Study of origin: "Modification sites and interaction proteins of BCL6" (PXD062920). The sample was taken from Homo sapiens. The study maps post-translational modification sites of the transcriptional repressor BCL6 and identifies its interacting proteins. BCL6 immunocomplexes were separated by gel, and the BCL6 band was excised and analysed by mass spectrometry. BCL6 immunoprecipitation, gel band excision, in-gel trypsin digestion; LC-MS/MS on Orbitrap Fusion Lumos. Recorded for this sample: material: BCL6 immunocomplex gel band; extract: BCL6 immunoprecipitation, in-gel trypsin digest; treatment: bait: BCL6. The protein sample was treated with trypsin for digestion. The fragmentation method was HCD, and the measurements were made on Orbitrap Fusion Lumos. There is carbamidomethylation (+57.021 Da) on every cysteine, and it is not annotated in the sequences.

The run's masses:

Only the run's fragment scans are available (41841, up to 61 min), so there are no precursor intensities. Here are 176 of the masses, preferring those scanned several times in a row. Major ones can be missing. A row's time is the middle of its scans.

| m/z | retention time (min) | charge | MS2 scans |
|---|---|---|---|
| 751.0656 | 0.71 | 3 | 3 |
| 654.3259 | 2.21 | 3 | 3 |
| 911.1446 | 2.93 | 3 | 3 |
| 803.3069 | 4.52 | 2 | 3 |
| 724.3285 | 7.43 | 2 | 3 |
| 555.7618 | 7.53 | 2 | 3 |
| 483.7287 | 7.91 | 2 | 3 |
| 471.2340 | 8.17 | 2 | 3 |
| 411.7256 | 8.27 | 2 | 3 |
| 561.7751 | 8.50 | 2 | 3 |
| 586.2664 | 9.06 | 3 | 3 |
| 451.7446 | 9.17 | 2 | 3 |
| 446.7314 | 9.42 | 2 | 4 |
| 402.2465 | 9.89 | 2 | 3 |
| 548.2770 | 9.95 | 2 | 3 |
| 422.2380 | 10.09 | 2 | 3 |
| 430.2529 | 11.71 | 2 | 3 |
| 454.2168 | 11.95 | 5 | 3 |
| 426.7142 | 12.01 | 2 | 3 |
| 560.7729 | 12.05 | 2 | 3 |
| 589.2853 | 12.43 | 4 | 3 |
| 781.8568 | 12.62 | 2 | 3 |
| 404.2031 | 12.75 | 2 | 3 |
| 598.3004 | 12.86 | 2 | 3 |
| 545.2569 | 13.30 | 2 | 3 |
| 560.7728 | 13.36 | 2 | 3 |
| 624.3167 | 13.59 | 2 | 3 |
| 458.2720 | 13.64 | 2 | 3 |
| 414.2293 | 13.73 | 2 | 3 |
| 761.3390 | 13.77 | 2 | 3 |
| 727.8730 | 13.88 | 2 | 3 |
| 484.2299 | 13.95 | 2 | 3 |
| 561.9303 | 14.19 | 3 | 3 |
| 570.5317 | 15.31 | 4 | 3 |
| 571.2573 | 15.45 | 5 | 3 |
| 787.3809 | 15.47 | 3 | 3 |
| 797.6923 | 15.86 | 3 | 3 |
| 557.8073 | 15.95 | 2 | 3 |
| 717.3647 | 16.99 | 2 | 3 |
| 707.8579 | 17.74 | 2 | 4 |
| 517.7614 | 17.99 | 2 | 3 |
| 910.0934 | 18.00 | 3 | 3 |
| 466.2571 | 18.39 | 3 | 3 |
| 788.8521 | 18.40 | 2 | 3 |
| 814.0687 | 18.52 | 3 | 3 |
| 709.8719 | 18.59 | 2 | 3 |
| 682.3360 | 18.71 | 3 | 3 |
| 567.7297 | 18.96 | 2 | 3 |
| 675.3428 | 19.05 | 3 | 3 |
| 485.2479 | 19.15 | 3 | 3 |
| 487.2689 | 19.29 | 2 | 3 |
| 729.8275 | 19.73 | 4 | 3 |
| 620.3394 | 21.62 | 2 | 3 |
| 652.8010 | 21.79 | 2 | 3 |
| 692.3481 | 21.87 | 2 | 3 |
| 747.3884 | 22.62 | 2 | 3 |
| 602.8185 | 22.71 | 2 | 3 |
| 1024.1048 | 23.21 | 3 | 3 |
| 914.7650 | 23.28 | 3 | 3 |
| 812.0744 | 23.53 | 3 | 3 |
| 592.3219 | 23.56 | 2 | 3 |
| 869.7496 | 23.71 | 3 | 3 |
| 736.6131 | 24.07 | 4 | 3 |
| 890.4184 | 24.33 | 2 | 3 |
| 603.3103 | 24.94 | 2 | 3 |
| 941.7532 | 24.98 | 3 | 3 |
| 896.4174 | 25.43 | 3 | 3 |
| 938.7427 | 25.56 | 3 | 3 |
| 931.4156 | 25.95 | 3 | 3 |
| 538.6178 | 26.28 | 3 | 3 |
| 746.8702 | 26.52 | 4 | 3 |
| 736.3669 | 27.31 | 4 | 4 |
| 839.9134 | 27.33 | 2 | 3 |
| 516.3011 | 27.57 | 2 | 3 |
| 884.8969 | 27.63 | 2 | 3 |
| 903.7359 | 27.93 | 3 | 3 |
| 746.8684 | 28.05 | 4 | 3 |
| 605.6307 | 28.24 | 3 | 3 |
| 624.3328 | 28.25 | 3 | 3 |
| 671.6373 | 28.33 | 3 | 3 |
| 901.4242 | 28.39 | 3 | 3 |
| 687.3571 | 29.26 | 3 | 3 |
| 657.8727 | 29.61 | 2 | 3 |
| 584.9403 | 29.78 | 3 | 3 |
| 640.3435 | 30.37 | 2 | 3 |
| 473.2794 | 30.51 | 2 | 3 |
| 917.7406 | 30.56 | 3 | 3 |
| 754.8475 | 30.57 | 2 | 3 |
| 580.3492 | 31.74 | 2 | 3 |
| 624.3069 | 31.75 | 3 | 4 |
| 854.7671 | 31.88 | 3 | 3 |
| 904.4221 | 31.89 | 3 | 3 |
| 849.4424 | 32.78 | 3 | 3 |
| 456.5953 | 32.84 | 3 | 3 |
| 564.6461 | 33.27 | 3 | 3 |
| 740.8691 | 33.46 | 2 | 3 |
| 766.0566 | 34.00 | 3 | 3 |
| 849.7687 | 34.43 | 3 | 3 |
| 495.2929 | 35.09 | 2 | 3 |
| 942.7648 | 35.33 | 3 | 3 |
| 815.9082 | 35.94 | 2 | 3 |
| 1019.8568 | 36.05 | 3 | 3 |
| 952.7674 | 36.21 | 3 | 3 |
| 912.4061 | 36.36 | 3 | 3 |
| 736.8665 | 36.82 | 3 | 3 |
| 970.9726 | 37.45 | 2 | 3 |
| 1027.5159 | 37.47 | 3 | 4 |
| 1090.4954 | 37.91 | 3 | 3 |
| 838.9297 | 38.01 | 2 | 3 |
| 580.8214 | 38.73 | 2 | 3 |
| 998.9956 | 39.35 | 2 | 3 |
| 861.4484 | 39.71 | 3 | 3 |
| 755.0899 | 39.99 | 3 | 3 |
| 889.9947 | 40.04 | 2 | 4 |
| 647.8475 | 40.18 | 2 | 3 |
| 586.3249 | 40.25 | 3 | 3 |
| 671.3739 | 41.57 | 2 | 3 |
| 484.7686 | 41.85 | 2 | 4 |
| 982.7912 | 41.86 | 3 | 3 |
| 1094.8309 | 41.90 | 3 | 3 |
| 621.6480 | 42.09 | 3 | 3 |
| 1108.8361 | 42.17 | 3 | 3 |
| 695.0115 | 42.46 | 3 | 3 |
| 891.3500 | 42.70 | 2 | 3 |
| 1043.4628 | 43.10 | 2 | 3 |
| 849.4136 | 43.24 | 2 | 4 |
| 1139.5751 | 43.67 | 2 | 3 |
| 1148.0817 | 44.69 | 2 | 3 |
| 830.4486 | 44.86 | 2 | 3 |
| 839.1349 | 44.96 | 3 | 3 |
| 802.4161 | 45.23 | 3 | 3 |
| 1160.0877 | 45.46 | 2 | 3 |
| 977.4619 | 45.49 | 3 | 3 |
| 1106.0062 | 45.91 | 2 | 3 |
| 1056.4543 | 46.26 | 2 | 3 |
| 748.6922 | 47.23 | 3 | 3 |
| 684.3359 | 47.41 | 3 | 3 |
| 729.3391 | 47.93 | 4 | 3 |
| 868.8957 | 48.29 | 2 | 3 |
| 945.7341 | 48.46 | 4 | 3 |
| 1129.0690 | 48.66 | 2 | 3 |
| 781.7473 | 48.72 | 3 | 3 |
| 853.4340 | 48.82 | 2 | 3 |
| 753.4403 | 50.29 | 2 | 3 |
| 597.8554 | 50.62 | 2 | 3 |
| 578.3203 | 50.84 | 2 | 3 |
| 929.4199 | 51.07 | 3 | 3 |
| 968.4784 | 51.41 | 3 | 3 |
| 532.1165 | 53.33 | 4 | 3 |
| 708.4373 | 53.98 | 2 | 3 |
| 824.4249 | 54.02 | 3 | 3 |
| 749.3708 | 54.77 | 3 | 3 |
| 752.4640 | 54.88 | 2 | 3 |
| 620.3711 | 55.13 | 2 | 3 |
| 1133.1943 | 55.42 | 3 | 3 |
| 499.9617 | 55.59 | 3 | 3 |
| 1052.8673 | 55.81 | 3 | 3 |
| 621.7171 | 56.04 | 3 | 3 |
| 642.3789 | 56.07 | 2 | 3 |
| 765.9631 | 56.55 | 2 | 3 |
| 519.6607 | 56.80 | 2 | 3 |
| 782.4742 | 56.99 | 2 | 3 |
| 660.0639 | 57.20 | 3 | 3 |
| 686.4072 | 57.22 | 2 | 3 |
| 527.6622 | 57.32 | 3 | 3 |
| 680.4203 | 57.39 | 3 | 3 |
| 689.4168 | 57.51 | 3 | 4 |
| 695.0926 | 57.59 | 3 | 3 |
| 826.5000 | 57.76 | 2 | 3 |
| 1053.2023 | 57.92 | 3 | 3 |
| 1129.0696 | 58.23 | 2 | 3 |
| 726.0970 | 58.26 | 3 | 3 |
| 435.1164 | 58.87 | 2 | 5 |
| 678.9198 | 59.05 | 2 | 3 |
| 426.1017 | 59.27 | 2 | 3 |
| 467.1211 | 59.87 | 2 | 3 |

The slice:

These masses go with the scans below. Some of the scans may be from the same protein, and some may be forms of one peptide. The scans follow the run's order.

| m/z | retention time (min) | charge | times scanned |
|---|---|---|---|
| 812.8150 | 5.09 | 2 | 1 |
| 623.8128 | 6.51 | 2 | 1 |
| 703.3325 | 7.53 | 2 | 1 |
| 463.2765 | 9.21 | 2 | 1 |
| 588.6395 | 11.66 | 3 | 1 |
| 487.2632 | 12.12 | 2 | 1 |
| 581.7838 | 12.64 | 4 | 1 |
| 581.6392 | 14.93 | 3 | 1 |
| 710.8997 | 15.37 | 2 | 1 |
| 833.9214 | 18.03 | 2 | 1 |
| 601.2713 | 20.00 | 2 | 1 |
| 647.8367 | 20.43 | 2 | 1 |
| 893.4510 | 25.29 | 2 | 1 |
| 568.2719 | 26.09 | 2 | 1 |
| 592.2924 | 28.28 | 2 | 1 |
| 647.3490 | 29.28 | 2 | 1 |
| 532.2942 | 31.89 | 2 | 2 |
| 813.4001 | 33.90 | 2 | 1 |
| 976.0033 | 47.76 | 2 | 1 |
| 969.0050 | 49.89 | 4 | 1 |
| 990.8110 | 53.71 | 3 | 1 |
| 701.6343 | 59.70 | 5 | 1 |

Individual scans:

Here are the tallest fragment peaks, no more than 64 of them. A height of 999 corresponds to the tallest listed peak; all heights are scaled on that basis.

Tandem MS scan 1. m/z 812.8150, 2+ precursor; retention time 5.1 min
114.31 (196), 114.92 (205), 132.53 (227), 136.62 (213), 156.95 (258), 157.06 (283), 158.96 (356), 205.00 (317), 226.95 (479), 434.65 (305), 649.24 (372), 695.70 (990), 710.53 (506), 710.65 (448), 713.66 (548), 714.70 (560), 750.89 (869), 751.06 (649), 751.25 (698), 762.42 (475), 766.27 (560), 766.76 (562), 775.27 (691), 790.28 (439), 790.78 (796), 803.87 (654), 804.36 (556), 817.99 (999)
Assigned peaks:
b6	751.25
ID: MEPYDDHSNMEEK, 0.30; none of these, 0.70
Protein: HAUS augmin-like complex subunit 6 (HAUS6, Q7Z4H7), if the peptide is right

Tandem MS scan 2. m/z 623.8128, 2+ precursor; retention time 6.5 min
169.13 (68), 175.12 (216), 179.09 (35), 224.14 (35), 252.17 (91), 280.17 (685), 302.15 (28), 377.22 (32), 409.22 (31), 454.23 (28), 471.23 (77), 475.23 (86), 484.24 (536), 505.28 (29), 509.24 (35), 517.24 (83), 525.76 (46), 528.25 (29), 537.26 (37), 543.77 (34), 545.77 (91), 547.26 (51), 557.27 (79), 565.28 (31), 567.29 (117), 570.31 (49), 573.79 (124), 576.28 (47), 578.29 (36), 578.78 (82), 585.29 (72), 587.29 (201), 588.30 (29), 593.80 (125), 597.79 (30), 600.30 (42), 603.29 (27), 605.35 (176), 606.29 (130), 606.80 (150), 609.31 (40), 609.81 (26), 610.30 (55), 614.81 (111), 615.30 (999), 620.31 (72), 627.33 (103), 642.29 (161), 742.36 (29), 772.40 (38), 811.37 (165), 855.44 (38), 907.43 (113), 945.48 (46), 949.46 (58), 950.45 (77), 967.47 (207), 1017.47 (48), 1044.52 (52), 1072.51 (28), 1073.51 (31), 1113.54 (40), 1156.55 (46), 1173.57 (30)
Assigned peaks: none made
ID: unidentified

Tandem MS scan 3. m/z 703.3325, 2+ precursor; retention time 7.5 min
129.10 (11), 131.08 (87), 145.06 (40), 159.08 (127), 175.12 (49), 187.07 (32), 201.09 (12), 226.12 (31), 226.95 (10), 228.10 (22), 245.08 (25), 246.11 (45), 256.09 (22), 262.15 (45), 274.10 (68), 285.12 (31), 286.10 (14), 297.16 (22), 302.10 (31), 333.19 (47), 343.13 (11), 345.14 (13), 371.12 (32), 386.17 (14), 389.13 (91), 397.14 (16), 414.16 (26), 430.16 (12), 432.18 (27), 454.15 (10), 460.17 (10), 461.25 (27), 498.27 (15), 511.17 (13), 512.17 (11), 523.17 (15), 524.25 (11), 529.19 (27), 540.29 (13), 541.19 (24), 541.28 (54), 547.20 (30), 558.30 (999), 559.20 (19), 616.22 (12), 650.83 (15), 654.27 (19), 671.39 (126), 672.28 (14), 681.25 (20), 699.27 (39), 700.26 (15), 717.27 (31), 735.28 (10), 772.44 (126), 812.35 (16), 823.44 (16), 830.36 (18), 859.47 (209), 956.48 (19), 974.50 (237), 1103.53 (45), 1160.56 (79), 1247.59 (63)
Assigned peaks:
y1	175.12
y2	262.15
y12	1160.56
y13	1247.59
b2	159.08
b3	246.11
b3-H2O	228.10
a2	131.08
ID: SASPPPATSSSSSSR, 0.90
Protein: Splicing factor, arginine/serine-rich 19 (SCAF1, Q9H7N4)

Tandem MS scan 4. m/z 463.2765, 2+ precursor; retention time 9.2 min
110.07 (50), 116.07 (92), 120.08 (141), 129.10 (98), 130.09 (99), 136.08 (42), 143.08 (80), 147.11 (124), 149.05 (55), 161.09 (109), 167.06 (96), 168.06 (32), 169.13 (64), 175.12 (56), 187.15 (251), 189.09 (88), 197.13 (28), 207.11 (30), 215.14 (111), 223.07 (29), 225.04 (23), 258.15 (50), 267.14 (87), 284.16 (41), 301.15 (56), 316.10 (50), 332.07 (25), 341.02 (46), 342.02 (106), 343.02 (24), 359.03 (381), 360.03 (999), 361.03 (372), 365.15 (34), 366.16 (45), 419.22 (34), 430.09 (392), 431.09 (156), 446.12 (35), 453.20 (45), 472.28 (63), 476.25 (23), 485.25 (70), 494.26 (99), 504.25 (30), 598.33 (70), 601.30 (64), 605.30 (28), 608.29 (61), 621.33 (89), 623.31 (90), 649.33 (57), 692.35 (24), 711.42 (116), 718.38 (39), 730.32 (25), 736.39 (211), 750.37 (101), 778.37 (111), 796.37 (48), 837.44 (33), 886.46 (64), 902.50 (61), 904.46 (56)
Assigned peaks:
y1	147.11
y5	485.25
y6	598.33
y7	711.42
b2	215.14
y1-H2O	129.10
y1-NH3	130.09
y2-NH3	267.14
b2-H2O	197.13
a2	187.15
Imm-H	110.07
ID: TIILGSGHK, 0.98
Protein: Centrosomal protein of 78 kDa (CEP78, Q5JTW2)

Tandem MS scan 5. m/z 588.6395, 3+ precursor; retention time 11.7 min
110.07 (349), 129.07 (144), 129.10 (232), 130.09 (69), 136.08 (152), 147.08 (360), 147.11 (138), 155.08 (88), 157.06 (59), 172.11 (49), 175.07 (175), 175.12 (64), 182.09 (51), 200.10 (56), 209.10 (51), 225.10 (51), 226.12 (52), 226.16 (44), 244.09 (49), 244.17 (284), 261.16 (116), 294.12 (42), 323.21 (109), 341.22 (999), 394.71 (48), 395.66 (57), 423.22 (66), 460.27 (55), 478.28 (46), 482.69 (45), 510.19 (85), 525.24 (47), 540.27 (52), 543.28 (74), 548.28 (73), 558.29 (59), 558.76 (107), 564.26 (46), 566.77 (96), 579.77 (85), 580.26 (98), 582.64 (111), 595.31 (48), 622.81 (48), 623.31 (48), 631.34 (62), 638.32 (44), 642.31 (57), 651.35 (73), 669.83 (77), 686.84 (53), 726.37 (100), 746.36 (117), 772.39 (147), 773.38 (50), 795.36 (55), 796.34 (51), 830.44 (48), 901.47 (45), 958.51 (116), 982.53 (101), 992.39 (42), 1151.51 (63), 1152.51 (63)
Assigned peaks:
y1	147.11
y2	261.16
y5	631.34
y7	830.44
y8	901.47
y9	958.51
y10²⁺	548.28
y12²⁺	669.83
y13²⁺	726.37
b2	200.10
y1-H2O	129.10
y1-NH3	130.09
b2-H2O	182.09
b6-H2O	651.35
b7-H2O²⁺	394.71
b8-H2O²⁺	423.22
b11-H2O²⁺	558.29
b12-H2O²⁺	622.81
b13-H2O²⁺	686.84
a2	172.11
parent-H2O³⁺	582.64
internal-LLN	341.22
Imm-H	110.07
b12-H2O²⁺ M+1	623.31
ID: QALLNEHGAAQEQLNK, 0.99
Protein: Hyaluronan mediated motility receptor (HMMR, O75330)

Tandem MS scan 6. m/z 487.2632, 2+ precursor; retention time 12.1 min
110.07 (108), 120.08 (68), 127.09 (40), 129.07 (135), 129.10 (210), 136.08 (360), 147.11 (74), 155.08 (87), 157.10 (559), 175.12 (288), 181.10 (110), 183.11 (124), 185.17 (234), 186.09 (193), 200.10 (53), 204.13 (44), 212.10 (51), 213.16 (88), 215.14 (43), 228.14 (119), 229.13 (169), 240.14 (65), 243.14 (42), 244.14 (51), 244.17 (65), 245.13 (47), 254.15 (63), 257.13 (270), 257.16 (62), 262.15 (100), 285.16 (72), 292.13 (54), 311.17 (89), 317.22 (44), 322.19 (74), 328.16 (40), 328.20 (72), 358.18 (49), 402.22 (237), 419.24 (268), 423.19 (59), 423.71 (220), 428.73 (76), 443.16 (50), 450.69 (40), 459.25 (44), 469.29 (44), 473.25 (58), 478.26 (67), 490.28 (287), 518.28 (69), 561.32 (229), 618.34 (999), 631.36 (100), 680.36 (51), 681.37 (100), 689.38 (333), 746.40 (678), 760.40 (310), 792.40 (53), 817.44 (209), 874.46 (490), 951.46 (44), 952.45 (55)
Assigned peaks:
y1	175.12
y2	322.19
y3	419.24
y4	490.28
y5	561.32
y6	618.34
y7	689.38
y8	746.40
y9	817.44
y10	874.46
b2	157.10
b3	228.14
b4	285.16
y3-NH3	402.22
y4-NH3	473.25
a2	129.10
a4	257.16
parent-H2O²⁺	478.26
internal-GA	129.07
internal-GAG	186.09
internal-AGA	200.10
internal-AAP	240.14
internal-PF	245.13
internal-GAGA	257.13
Imm-F	120.08
ID: VGAGAGAAPFR, 0.99
Protein: RNA-binding protein 15 (RBM15, Q96T37)

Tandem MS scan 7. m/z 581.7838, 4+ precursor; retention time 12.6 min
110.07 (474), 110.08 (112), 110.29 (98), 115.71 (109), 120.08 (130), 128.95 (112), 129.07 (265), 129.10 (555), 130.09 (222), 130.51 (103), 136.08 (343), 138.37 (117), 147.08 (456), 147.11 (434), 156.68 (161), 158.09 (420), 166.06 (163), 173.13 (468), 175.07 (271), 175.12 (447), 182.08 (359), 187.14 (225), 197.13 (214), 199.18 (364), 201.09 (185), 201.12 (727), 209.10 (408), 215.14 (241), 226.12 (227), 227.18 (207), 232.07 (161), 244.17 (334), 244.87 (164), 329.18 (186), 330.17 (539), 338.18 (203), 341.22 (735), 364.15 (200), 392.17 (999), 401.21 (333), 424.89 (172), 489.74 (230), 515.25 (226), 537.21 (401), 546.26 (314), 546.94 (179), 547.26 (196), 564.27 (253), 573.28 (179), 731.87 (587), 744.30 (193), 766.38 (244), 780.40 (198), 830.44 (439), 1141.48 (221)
Assigned peaks: none made
ID: not identified

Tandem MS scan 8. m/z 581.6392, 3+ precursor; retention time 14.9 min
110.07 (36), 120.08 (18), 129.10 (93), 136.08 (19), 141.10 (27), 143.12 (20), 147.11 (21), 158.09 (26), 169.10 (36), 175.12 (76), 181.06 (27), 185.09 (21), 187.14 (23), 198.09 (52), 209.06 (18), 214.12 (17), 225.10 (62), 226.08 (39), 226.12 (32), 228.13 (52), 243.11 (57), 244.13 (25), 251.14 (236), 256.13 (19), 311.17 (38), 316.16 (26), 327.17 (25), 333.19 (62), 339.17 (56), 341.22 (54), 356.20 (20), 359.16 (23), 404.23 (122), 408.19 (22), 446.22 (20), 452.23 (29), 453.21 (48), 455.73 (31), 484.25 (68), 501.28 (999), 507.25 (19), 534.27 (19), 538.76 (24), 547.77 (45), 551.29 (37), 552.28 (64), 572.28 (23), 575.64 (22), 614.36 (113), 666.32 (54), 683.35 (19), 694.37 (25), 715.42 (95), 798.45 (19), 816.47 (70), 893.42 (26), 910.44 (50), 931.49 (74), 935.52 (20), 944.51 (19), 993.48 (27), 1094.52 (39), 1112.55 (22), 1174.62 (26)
Assigned peaks:
y1	175.12
y3	333.19
y4	404.23
y5	501.28
y5²⁺	251.14
y6	614.36
y7	715.42
y8	816.47
y9	931.49
y11	1174.62
y13²⁺	694.37
b2	243.11
b3	356.20
y1-NH3	158.09
y3-NH3	316.16
y5-NH3	484.25
y8-H2O	798.45
b2-H2O	225.10
b2-NH3	226.08
b3-NH3	339.17
b4-H2O	452.23
b4-NH3	453.21
b5-H2O	551.29
b5-NH3	552.28
b6-H2O	666.32
b8-NH3	910.44
b8-NH3²⁺	455.73
b10-NH3	1112.55
parent-H2O³⁺	575.64
internal-PA-CO	141.10
internal-PA	169.10
internal-NV	214.12
internal-NL	228.13
internal-DK	244.13
internal-PAS	256.13
internal-PASA	327.17
internal-DKD	359.16
ID: QNLNVDKDTTLPASAR, 0.99
Protein: Hyaluronan mediated motility receptor (HMMR, O75330)

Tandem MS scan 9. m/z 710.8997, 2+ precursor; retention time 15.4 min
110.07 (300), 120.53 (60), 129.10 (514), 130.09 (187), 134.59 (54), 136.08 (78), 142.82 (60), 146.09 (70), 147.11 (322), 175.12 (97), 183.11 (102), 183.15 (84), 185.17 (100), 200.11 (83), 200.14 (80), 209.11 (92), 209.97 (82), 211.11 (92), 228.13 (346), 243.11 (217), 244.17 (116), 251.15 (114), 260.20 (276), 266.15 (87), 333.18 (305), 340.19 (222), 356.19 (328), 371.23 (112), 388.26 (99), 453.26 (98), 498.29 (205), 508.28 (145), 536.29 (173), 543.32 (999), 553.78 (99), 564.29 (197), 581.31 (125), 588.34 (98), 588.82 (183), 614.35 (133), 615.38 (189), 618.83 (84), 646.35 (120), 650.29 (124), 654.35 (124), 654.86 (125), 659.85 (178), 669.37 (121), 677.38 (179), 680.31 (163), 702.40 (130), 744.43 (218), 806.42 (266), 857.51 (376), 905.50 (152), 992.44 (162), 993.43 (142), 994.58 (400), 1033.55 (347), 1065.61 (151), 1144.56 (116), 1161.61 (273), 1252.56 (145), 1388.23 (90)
Assigned peaks:
y1	147.11
y2	260.20
y3	388.26
y5	615.38
y6	744.43
y7	857.51
y8	994.58
y9	1065.61
y11²⁺	654.35
b2	228.13
b3	356.19
b5	564.29
b6	677.38
b7	806.42
b8	905.50
b9	1033.55
b10	1161.61
b10²⁺	581.31
y1-H2O	129.10
y1-NH3	130.09
y3-NH3	371.23
y10-NH3²⁺	588.82
b2-NH3	211.11
b9-H2O²⁺	508.28
a2	200.14
a5	536.29
parent-NH3²⁺	702.40
internal-QA	200.11
internal-NQ	243.11
internal-HL	251.15
Imm-H	110.07
ID: LNQAHLEVQQLK, 0.99
Protein: Outer dense fiber protein 2 (ODF2, Q5BJF6)

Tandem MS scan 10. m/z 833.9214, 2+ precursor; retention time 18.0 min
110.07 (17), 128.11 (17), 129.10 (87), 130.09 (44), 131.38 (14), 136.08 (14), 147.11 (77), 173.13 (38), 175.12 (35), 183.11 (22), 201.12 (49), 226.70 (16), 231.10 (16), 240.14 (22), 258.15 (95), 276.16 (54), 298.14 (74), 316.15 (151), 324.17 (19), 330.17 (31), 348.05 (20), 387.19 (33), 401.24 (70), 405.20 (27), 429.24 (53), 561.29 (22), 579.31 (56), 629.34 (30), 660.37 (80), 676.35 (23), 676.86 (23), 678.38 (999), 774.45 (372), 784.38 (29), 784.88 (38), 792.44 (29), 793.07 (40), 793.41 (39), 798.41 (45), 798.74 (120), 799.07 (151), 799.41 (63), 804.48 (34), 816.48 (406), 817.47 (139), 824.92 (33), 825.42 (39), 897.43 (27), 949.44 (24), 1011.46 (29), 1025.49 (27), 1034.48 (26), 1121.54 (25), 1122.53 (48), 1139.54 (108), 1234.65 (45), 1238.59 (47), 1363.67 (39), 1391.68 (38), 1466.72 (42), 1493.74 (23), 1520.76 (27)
Assigned peaks:
y1	147.11
y2	276.16
y7	897.43
y8	1025.49
y9	1139.54
y10	1238.59
y11²⁺	676.35
y12	1466.72
y13²⁺	784.38
b2	201.12
b3	316.15
b4	429.24
b12	1391.68
y1-H2O	129.10
y1-NH3	130.09
y2-H2O	258.15
y9-H2O	1121.54
b2-H2O	183.11
b3-H2O	298.14
a2	173.13
a4	401.24
parent-H2O²⁺	824.92
parent-NH3²⁺	825.42
internal-TDL	330.17
y13²⁺ M+1	784.88
ID: VTDLVNQQQTLEEK, carrying a sodium ion in place of a proton (+21.982 Da) at an undetermined site, 0.90
Protein: Outer dense fiber protein 2 (ODF2, Q5BJF6)

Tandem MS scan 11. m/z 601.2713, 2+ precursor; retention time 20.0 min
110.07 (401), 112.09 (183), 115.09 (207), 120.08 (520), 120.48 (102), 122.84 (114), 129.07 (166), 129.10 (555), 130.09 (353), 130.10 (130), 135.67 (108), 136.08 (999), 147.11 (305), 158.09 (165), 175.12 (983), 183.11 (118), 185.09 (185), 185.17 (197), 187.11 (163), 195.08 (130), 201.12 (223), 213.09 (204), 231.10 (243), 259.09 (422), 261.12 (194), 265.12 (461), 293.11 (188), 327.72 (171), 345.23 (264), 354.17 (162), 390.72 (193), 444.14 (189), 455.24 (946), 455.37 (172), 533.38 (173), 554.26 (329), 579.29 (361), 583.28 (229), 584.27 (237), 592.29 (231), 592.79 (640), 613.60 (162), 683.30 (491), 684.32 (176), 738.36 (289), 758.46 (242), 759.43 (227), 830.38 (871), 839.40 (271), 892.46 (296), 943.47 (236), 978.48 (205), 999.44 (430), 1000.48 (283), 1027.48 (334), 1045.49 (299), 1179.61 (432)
Assigned peaks:
y1	175.12
y4	554.26
y5	683.30
y6	830.38
y7	943.47
b2	259.09
y1-NH3	158.09
b3-H2O	354.17
a2	231.10
Imm-R-NH3	112.09
Imm-F	120.08
Imm-Y	136.08
ID: EEIFEESYR, 0.99
Protein: E3 ubiquitin-protein ligase SMURF2 (SMURF2, Q9HAU4) (or a close relative)

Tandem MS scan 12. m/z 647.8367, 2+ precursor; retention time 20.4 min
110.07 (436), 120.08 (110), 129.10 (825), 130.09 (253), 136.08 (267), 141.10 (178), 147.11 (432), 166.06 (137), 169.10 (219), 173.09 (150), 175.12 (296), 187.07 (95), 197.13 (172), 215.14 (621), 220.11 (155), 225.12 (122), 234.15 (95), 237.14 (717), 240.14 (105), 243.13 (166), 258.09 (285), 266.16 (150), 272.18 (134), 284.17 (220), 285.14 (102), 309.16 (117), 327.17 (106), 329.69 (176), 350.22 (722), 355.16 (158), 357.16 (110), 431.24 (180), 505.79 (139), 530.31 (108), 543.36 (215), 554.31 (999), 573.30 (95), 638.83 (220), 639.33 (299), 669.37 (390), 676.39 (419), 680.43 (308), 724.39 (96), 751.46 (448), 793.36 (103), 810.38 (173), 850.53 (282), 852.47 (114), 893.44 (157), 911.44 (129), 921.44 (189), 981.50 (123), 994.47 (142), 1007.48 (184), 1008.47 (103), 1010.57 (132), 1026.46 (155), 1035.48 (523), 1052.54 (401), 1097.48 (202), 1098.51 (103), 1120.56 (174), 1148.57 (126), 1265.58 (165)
Assigned peaks: none made
ID: unassigned

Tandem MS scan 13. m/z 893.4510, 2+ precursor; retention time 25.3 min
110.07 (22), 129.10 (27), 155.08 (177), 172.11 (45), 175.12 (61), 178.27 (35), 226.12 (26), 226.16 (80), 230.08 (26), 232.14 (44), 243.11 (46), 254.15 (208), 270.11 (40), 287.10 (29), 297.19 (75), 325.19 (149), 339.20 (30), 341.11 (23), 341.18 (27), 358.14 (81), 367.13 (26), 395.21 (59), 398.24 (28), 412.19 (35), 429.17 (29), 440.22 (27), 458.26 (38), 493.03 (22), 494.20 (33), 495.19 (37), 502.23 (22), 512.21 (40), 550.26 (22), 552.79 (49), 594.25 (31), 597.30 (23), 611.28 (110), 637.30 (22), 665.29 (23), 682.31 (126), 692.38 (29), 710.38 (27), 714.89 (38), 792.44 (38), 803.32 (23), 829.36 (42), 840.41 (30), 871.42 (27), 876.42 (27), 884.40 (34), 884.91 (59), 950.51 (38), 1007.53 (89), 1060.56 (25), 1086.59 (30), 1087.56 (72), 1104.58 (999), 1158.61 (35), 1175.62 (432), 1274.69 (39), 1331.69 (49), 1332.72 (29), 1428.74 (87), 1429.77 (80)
Assigned peaks:
y1	175.12
y2	232.14
y3	395.21
y8	792.44
y10	950.51
y11	1007.53
y12	1104.58
y12²⁺	552.79
y13	1175.62
y14	1274.69
y15	1331.69
y16	1428.74
y16²⁺	714.89
b3	243.11
b4	358.14
b6	512.21
b7	611.28
b8	682.31
y12-H2O	1086.59
y12-NH3	1087.56
y13-NH3	1158.61
b4-NH3	341.11
b6-H2O	494.20
b6-NH3	495.19
b7-NH3	594.25
b8-NH3	665.29
internal-PG	155.08
internal-APG	226.12
internal-ND	230.08
internal-PGV	254.15
internal-DPG	270.11
internal-GND	287.10
internal-PGVA	325.19
ID: AGNDPGVAPGGTGGGLLYGR, 0.99
Protein: Krueppel-like factor 4 (KLF4, O43474)

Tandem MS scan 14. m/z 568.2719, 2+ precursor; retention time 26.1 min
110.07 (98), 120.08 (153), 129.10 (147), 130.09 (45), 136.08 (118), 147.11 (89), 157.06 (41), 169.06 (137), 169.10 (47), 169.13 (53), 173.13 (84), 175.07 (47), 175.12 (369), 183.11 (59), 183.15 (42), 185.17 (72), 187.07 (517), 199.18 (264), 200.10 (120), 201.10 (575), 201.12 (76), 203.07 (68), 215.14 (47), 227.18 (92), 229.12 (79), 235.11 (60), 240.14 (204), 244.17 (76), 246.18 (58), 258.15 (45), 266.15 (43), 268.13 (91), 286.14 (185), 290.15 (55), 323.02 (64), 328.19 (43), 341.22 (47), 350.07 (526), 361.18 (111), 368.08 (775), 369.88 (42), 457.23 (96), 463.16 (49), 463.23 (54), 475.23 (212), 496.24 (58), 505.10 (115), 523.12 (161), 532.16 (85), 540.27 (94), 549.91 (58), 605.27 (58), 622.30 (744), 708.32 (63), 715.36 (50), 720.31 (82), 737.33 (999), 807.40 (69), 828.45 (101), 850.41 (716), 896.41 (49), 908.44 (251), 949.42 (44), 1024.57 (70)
Assigned peaks:
y1	175.12
y2	290.15
y3	361.18
y4	475.23
y5	622.30
y6	737.33
y7	850.41
b2	187.07
b3	286.14
y5-NH3	605.27
b2-H2O	169.06
b3-H2O	268.13
b5-H2O	496.24
a3	258.15
internal-LD-CO	201.12
internal-LD	229.12
internal-VLD	328.19
Imm-F	120.08
ID: EGVLDFNADR, 0.99
Protein: Centrosomal protein of 78 kDa (CEP78, Q5JTW2)

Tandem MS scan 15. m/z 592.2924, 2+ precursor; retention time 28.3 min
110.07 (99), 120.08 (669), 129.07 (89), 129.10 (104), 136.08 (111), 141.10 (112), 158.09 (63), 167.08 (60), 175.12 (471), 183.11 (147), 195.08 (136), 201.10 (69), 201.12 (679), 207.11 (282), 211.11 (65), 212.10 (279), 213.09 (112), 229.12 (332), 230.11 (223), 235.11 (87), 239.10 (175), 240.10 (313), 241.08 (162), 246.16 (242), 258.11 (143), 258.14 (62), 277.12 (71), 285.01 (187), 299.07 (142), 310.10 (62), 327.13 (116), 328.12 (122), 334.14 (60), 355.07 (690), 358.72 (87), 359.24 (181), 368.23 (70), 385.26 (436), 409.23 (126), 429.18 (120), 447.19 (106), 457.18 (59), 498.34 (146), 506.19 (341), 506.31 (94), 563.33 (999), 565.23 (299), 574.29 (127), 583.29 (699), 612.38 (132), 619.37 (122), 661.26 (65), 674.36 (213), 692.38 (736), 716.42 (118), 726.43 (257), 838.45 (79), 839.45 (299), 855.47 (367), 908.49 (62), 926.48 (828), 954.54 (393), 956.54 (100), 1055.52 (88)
Assigned peaks:
y1	175.12
y2	246.16
y3	359.24
y4	506.31
y5	563.33
y6	692.38
y7	839.45
y8	926.48
y9	1055.52
b2	258.11
y1-NH3	158.09
y6-H2O	674.36
b2-H2O	240.10
b2-NH3	241.08
b3-H2O	327.13
b3-NH3	328.12
a2	230.11
parent-H2O²⁺	583.29
internal-SF-CO	207.11
internal-SF	235.11
internal-FE	277.12
internal-FEG	334.14
Imm-F	120.08
ID: QESFEGFIAR, 0.99
Protein: Centrosomal protein of 78 kDa (CEP78, Q5JTW2)
Likely co-fragmented peptide: EVVENNLPLR (2+, m/z 591.83): b2 229.12, y3 385.26, y4 498.34, y5 612.38, y6 726.43, y7 855.47, y8 954.54

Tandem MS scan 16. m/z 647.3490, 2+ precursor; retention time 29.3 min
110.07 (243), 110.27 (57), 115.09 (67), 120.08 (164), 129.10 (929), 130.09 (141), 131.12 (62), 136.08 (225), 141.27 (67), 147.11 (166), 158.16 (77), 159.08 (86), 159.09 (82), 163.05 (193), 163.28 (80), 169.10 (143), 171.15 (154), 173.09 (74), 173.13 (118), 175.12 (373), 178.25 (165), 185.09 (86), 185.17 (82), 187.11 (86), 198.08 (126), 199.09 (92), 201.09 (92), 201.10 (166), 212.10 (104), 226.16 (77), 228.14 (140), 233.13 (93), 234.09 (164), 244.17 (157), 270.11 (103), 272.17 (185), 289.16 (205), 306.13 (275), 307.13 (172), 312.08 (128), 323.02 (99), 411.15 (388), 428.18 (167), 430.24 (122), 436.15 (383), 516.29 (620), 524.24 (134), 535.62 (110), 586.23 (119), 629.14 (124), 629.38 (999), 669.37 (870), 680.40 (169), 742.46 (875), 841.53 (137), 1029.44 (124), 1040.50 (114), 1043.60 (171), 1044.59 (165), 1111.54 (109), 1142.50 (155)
Assigned peaks: none made
ID: unknown

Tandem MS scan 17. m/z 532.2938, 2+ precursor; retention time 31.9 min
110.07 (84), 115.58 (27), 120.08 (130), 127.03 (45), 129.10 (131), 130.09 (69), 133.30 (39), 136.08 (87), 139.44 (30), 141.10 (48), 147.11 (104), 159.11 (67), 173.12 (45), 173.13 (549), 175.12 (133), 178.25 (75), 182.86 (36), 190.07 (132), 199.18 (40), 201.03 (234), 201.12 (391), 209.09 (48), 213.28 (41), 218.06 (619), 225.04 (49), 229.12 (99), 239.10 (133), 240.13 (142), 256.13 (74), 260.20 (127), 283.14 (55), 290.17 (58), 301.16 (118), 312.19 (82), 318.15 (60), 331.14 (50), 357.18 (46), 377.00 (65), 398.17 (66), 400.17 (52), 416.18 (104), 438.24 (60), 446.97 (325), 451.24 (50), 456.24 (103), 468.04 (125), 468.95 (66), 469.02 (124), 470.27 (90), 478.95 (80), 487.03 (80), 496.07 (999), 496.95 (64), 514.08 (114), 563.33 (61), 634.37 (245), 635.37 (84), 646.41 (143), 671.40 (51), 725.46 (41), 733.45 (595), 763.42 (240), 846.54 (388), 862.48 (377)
Assigned peaks:
y1	147.11
y2	260.20
y6	646.41
y7	733.45
y8	846.54
b2	218.06
b3	331.14
y1-H2O	129.10
y1-NH3	130.09
b4-H2O	400.17
a2	190.07
ID: GCLSISSVLK, 0.99
Protein: Centrosomal protein of 78 kDa (CEP78, Q5JTW2)

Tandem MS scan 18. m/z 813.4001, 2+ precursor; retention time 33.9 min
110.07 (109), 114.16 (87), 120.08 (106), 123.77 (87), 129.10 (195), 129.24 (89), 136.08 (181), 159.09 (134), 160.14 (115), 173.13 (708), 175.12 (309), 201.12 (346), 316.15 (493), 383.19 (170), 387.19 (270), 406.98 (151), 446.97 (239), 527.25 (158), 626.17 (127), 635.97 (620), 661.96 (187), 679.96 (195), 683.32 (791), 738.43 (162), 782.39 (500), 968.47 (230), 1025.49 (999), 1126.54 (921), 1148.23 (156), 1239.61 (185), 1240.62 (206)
Assigned peaks:
y1	175.12
y6	683.32
y7	782.39
y8	968.47
y9	1025.49
y10	1126.54
y11	1239.61
b2	201.12
b3	316.15
b4	387.19
a2	173.13
Imm-Y	136.08
Imm-W	159.09
y11 M+1	1240.62
ID: TVDALTGWVGSSNYR, 0.99
Protein: Isoform 3 of CLIP-associating protein 2 (CLASP2, O75122-3)

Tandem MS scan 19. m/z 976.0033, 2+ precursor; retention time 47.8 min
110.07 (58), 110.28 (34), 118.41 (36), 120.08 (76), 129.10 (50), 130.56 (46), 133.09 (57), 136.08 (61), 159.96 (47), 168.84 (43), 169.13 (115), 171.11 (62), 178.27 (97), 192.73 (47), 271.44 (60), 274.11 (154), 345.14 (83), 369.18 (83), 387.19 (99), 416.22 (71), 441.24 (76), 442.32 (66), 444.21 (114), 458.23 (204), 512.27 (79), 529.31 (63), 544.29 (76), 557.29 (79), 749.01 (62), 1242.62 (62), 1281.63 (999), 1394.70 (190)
Assigned peaks:
y6	544.29
y13	1281.63
y14	1394.70
b2	171.11
b5	444.21
b6	557.29
internal-SDA	274.11
internal-SDAL	387.19
Imm-F	120.08
ID: AVSDALLPSFSTFASGPAGR, 0.90
Protein: Krueppel-like factor 4 (KLF4, O43474)

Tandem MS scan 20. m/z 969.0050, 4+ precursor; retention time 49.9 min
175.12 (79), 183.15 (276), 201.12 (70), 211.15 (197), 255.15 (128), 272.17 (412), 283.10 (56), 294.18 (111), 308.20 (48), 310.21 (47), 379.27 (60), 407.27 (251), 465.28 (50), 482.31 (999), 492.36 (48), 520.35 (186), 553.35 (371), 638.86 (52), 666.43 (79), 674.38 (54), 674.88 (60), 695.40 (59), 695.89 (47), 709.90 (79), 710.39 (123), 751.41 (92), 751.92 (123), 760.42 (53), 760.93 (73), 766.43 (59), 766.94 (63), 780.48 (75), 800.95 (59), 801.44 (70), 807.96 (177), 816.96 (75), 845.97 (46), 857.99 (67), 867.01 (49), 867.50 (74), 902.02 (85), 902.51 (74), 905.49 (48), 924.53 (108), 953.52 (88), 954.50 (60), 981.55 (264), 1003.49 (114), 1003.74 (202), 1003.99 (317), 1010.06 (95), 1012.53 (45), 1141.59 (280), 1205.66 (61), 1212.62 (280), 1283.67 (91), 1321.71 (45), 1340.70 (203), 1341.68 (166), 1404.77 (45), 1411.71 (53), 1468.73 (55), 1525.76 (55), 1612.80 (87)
Assigned peaks:
y1	175.12
y2	272.17
y4	482.31
y5	553.35
y6	666.43
y7	780.48
y8	867.50
y9	924.53
y10	981.55
y11	1141.59
y12	1212.62
y13	1283.67
y14	1340.70
y15	1411.71
y16	1468.73
y17	1525.76
y18	1612.80
b2	211.15
b3	308.20
b4	407.27
b5	520.35
b11	1205.66
b13²⁺	695.40
b15²⁺	766.43
b16²⁺	816.96
b18²⁺	902.02
b20²⁺	1010.06
y2-NH3	255.15
y4-NH3	465.28
b16-H2O²⁺	807.96
b17-NH3²⁺	857.99
a2	183.15
a4	379.27
a5	492.36
internal-TV	201.12
internal-PPV	294.18
internal-PVL	310.21
b15²⁺ M+1	766.94
ID: LPPVLPGRPYDLAAATVATDLESGGAGAACGGSNLAPLPR, 0.99
Protein: Krueppel-like factor 4 (KLF4, O43474)

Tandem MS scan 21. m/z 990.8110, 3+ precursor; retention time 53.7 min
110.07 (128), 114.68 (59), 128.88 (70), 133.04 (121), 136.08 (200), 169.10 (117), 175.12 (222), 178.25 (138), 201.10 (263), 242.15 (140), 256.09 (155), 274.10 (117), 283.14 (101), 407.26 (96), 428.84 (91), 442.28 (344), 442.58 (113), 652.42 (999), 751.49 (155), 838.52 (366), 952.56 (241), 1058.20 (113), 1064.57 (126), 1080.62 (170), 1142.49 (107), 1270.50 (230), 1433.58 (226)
Assigned peaks:
y1	175.12
y4	442.28
y6	652.42
y7	751.49
y8	838.52
y9	952.56
y10	1080.62
b3	274.10
b11	1270.50
b12	1433.58
b3-H2O	256.09
internal-PA	169.10
internal-LQ	242.15
Imm-H	110.07
Imm-C(cam)	133.04
Imm-Y	136.08
ID: DSAADFFSHYEYLCALQNSVPLPAVR, 0.90
Protein: Centrosomal protein of 78 kDa (CEP78, Q5JTW2)

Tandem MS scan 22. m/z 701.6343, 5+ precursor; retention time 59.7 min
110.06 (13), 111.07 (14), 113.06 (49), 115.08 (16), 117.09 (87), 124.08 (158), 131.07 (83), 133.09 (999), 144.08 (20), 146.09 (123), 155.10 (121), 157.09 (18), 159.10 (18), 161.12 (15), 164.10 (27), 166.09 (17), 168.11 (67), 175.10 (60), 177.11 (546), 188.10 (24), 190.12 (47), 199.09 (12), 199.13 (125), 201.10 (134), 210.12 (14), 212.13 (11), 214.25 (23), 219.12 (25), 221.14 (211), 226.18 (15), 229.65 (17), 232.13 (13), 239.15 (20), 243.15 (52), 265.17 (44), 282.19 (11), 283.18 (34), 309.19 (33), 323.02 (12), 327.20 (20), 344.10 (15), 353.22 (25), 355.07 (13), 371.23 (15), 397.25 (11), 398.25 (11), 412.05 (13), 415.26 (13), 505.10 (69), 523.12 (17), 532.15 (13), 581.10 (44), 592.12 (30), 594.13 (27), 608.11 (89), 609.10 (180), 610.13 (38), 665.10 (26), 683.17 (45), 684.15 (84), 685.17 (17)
Assigned peaks: none made
ID: unassigned

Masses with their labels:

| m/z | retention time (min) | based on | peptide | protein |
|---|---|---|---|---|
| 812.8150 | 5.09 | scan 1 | MEPYDDHSNMEEK (only a guess) | HAUS6, if the peptide is right |
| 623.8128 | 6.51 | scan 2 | no label | - |
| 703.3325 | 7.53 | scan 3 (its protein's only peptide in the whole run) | SASPPPATSSSSSSR | SCAF1 (rests on one peptide) |
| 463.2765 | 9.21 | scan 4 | TIILGSGHK | CEP78 |
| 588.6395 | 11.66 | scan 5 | QALLNEHGAAQEQLNK | HMMR |
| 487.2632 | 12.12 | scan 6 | VGAGAGAAPFR | RBM15 |
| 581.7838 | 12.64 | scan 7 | no label | - |
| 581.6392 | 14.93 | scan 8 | QNLNVDKDTTLPASAR | HMMR |
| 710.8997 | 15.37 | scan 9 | LNQAHLEVQQLK | ODF2 |
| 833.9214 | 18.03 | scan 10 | VTDLVNQQQTLEEK with a sodium ion in place of a proton (+21.982 Da) (unlocalised) | ODF2 |
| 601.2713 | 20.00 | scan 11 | EEIFEESYR | SMURF2 (or a close relative) |
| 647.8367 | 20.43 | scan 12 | no label | - |
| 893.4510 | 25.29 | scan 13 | AGNDPGVAPGGTGGGLLYGR | KLF4 |
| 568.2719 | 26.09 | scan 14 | EGVLDFNADR | CEP78 |
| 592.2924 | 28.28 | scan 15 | QESFEGFIAR | CEP78 |
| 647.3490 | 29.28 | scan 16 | no label | - |
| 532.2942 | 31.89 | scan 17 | GCLSISSVLK | CEP78 |
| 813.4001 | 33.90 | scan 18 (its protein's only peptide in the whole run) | TVDALTGWVGSSNYR | CLASP2 (rests on one peptide) |
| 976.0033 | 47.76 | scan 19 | AVSDALLPSFSTFASGPAGR | KLF4 |
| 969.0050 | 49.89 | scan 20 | LPPVLPGRPYDLAAATVATDLESGGAGAACGGSNLAPLPR | KLF4 |
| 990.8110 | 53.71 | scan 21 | DSAADFFSHYEYLCALQNSVPLPAVR | CEP78 |
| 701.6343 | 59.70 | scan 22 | no label | - |

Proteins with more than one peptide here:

- Scans 4, 14, 15, 17 and 21: 5 peptides of Centrosomal protein of 78 kDa (CEP78, Q5JTW2). These scans cover residues 10-35, 40-49, 114-123, 341-349 and 642-651 of its 689 residues.
- Scans 5 and 8: 2 peptides of Hyaluronan mediated motility receptor (HMMR, O75330). These scans cover residues 52-67 and 605-620 of its 724 residues.
- Scans 9 and 10: 2 peptides of Outer dense fiber protein 2 (ODF2, Q5BJF6). These scans cover residues 469-482 and 522-533 of its 829 residues.
- Scans 13, 19 and 20: 3 peptides of Krueppel-like factor 4 (KLF4, O43474). These scans cover residues 11-30, 54-93 and 156-175 of its 513 residues.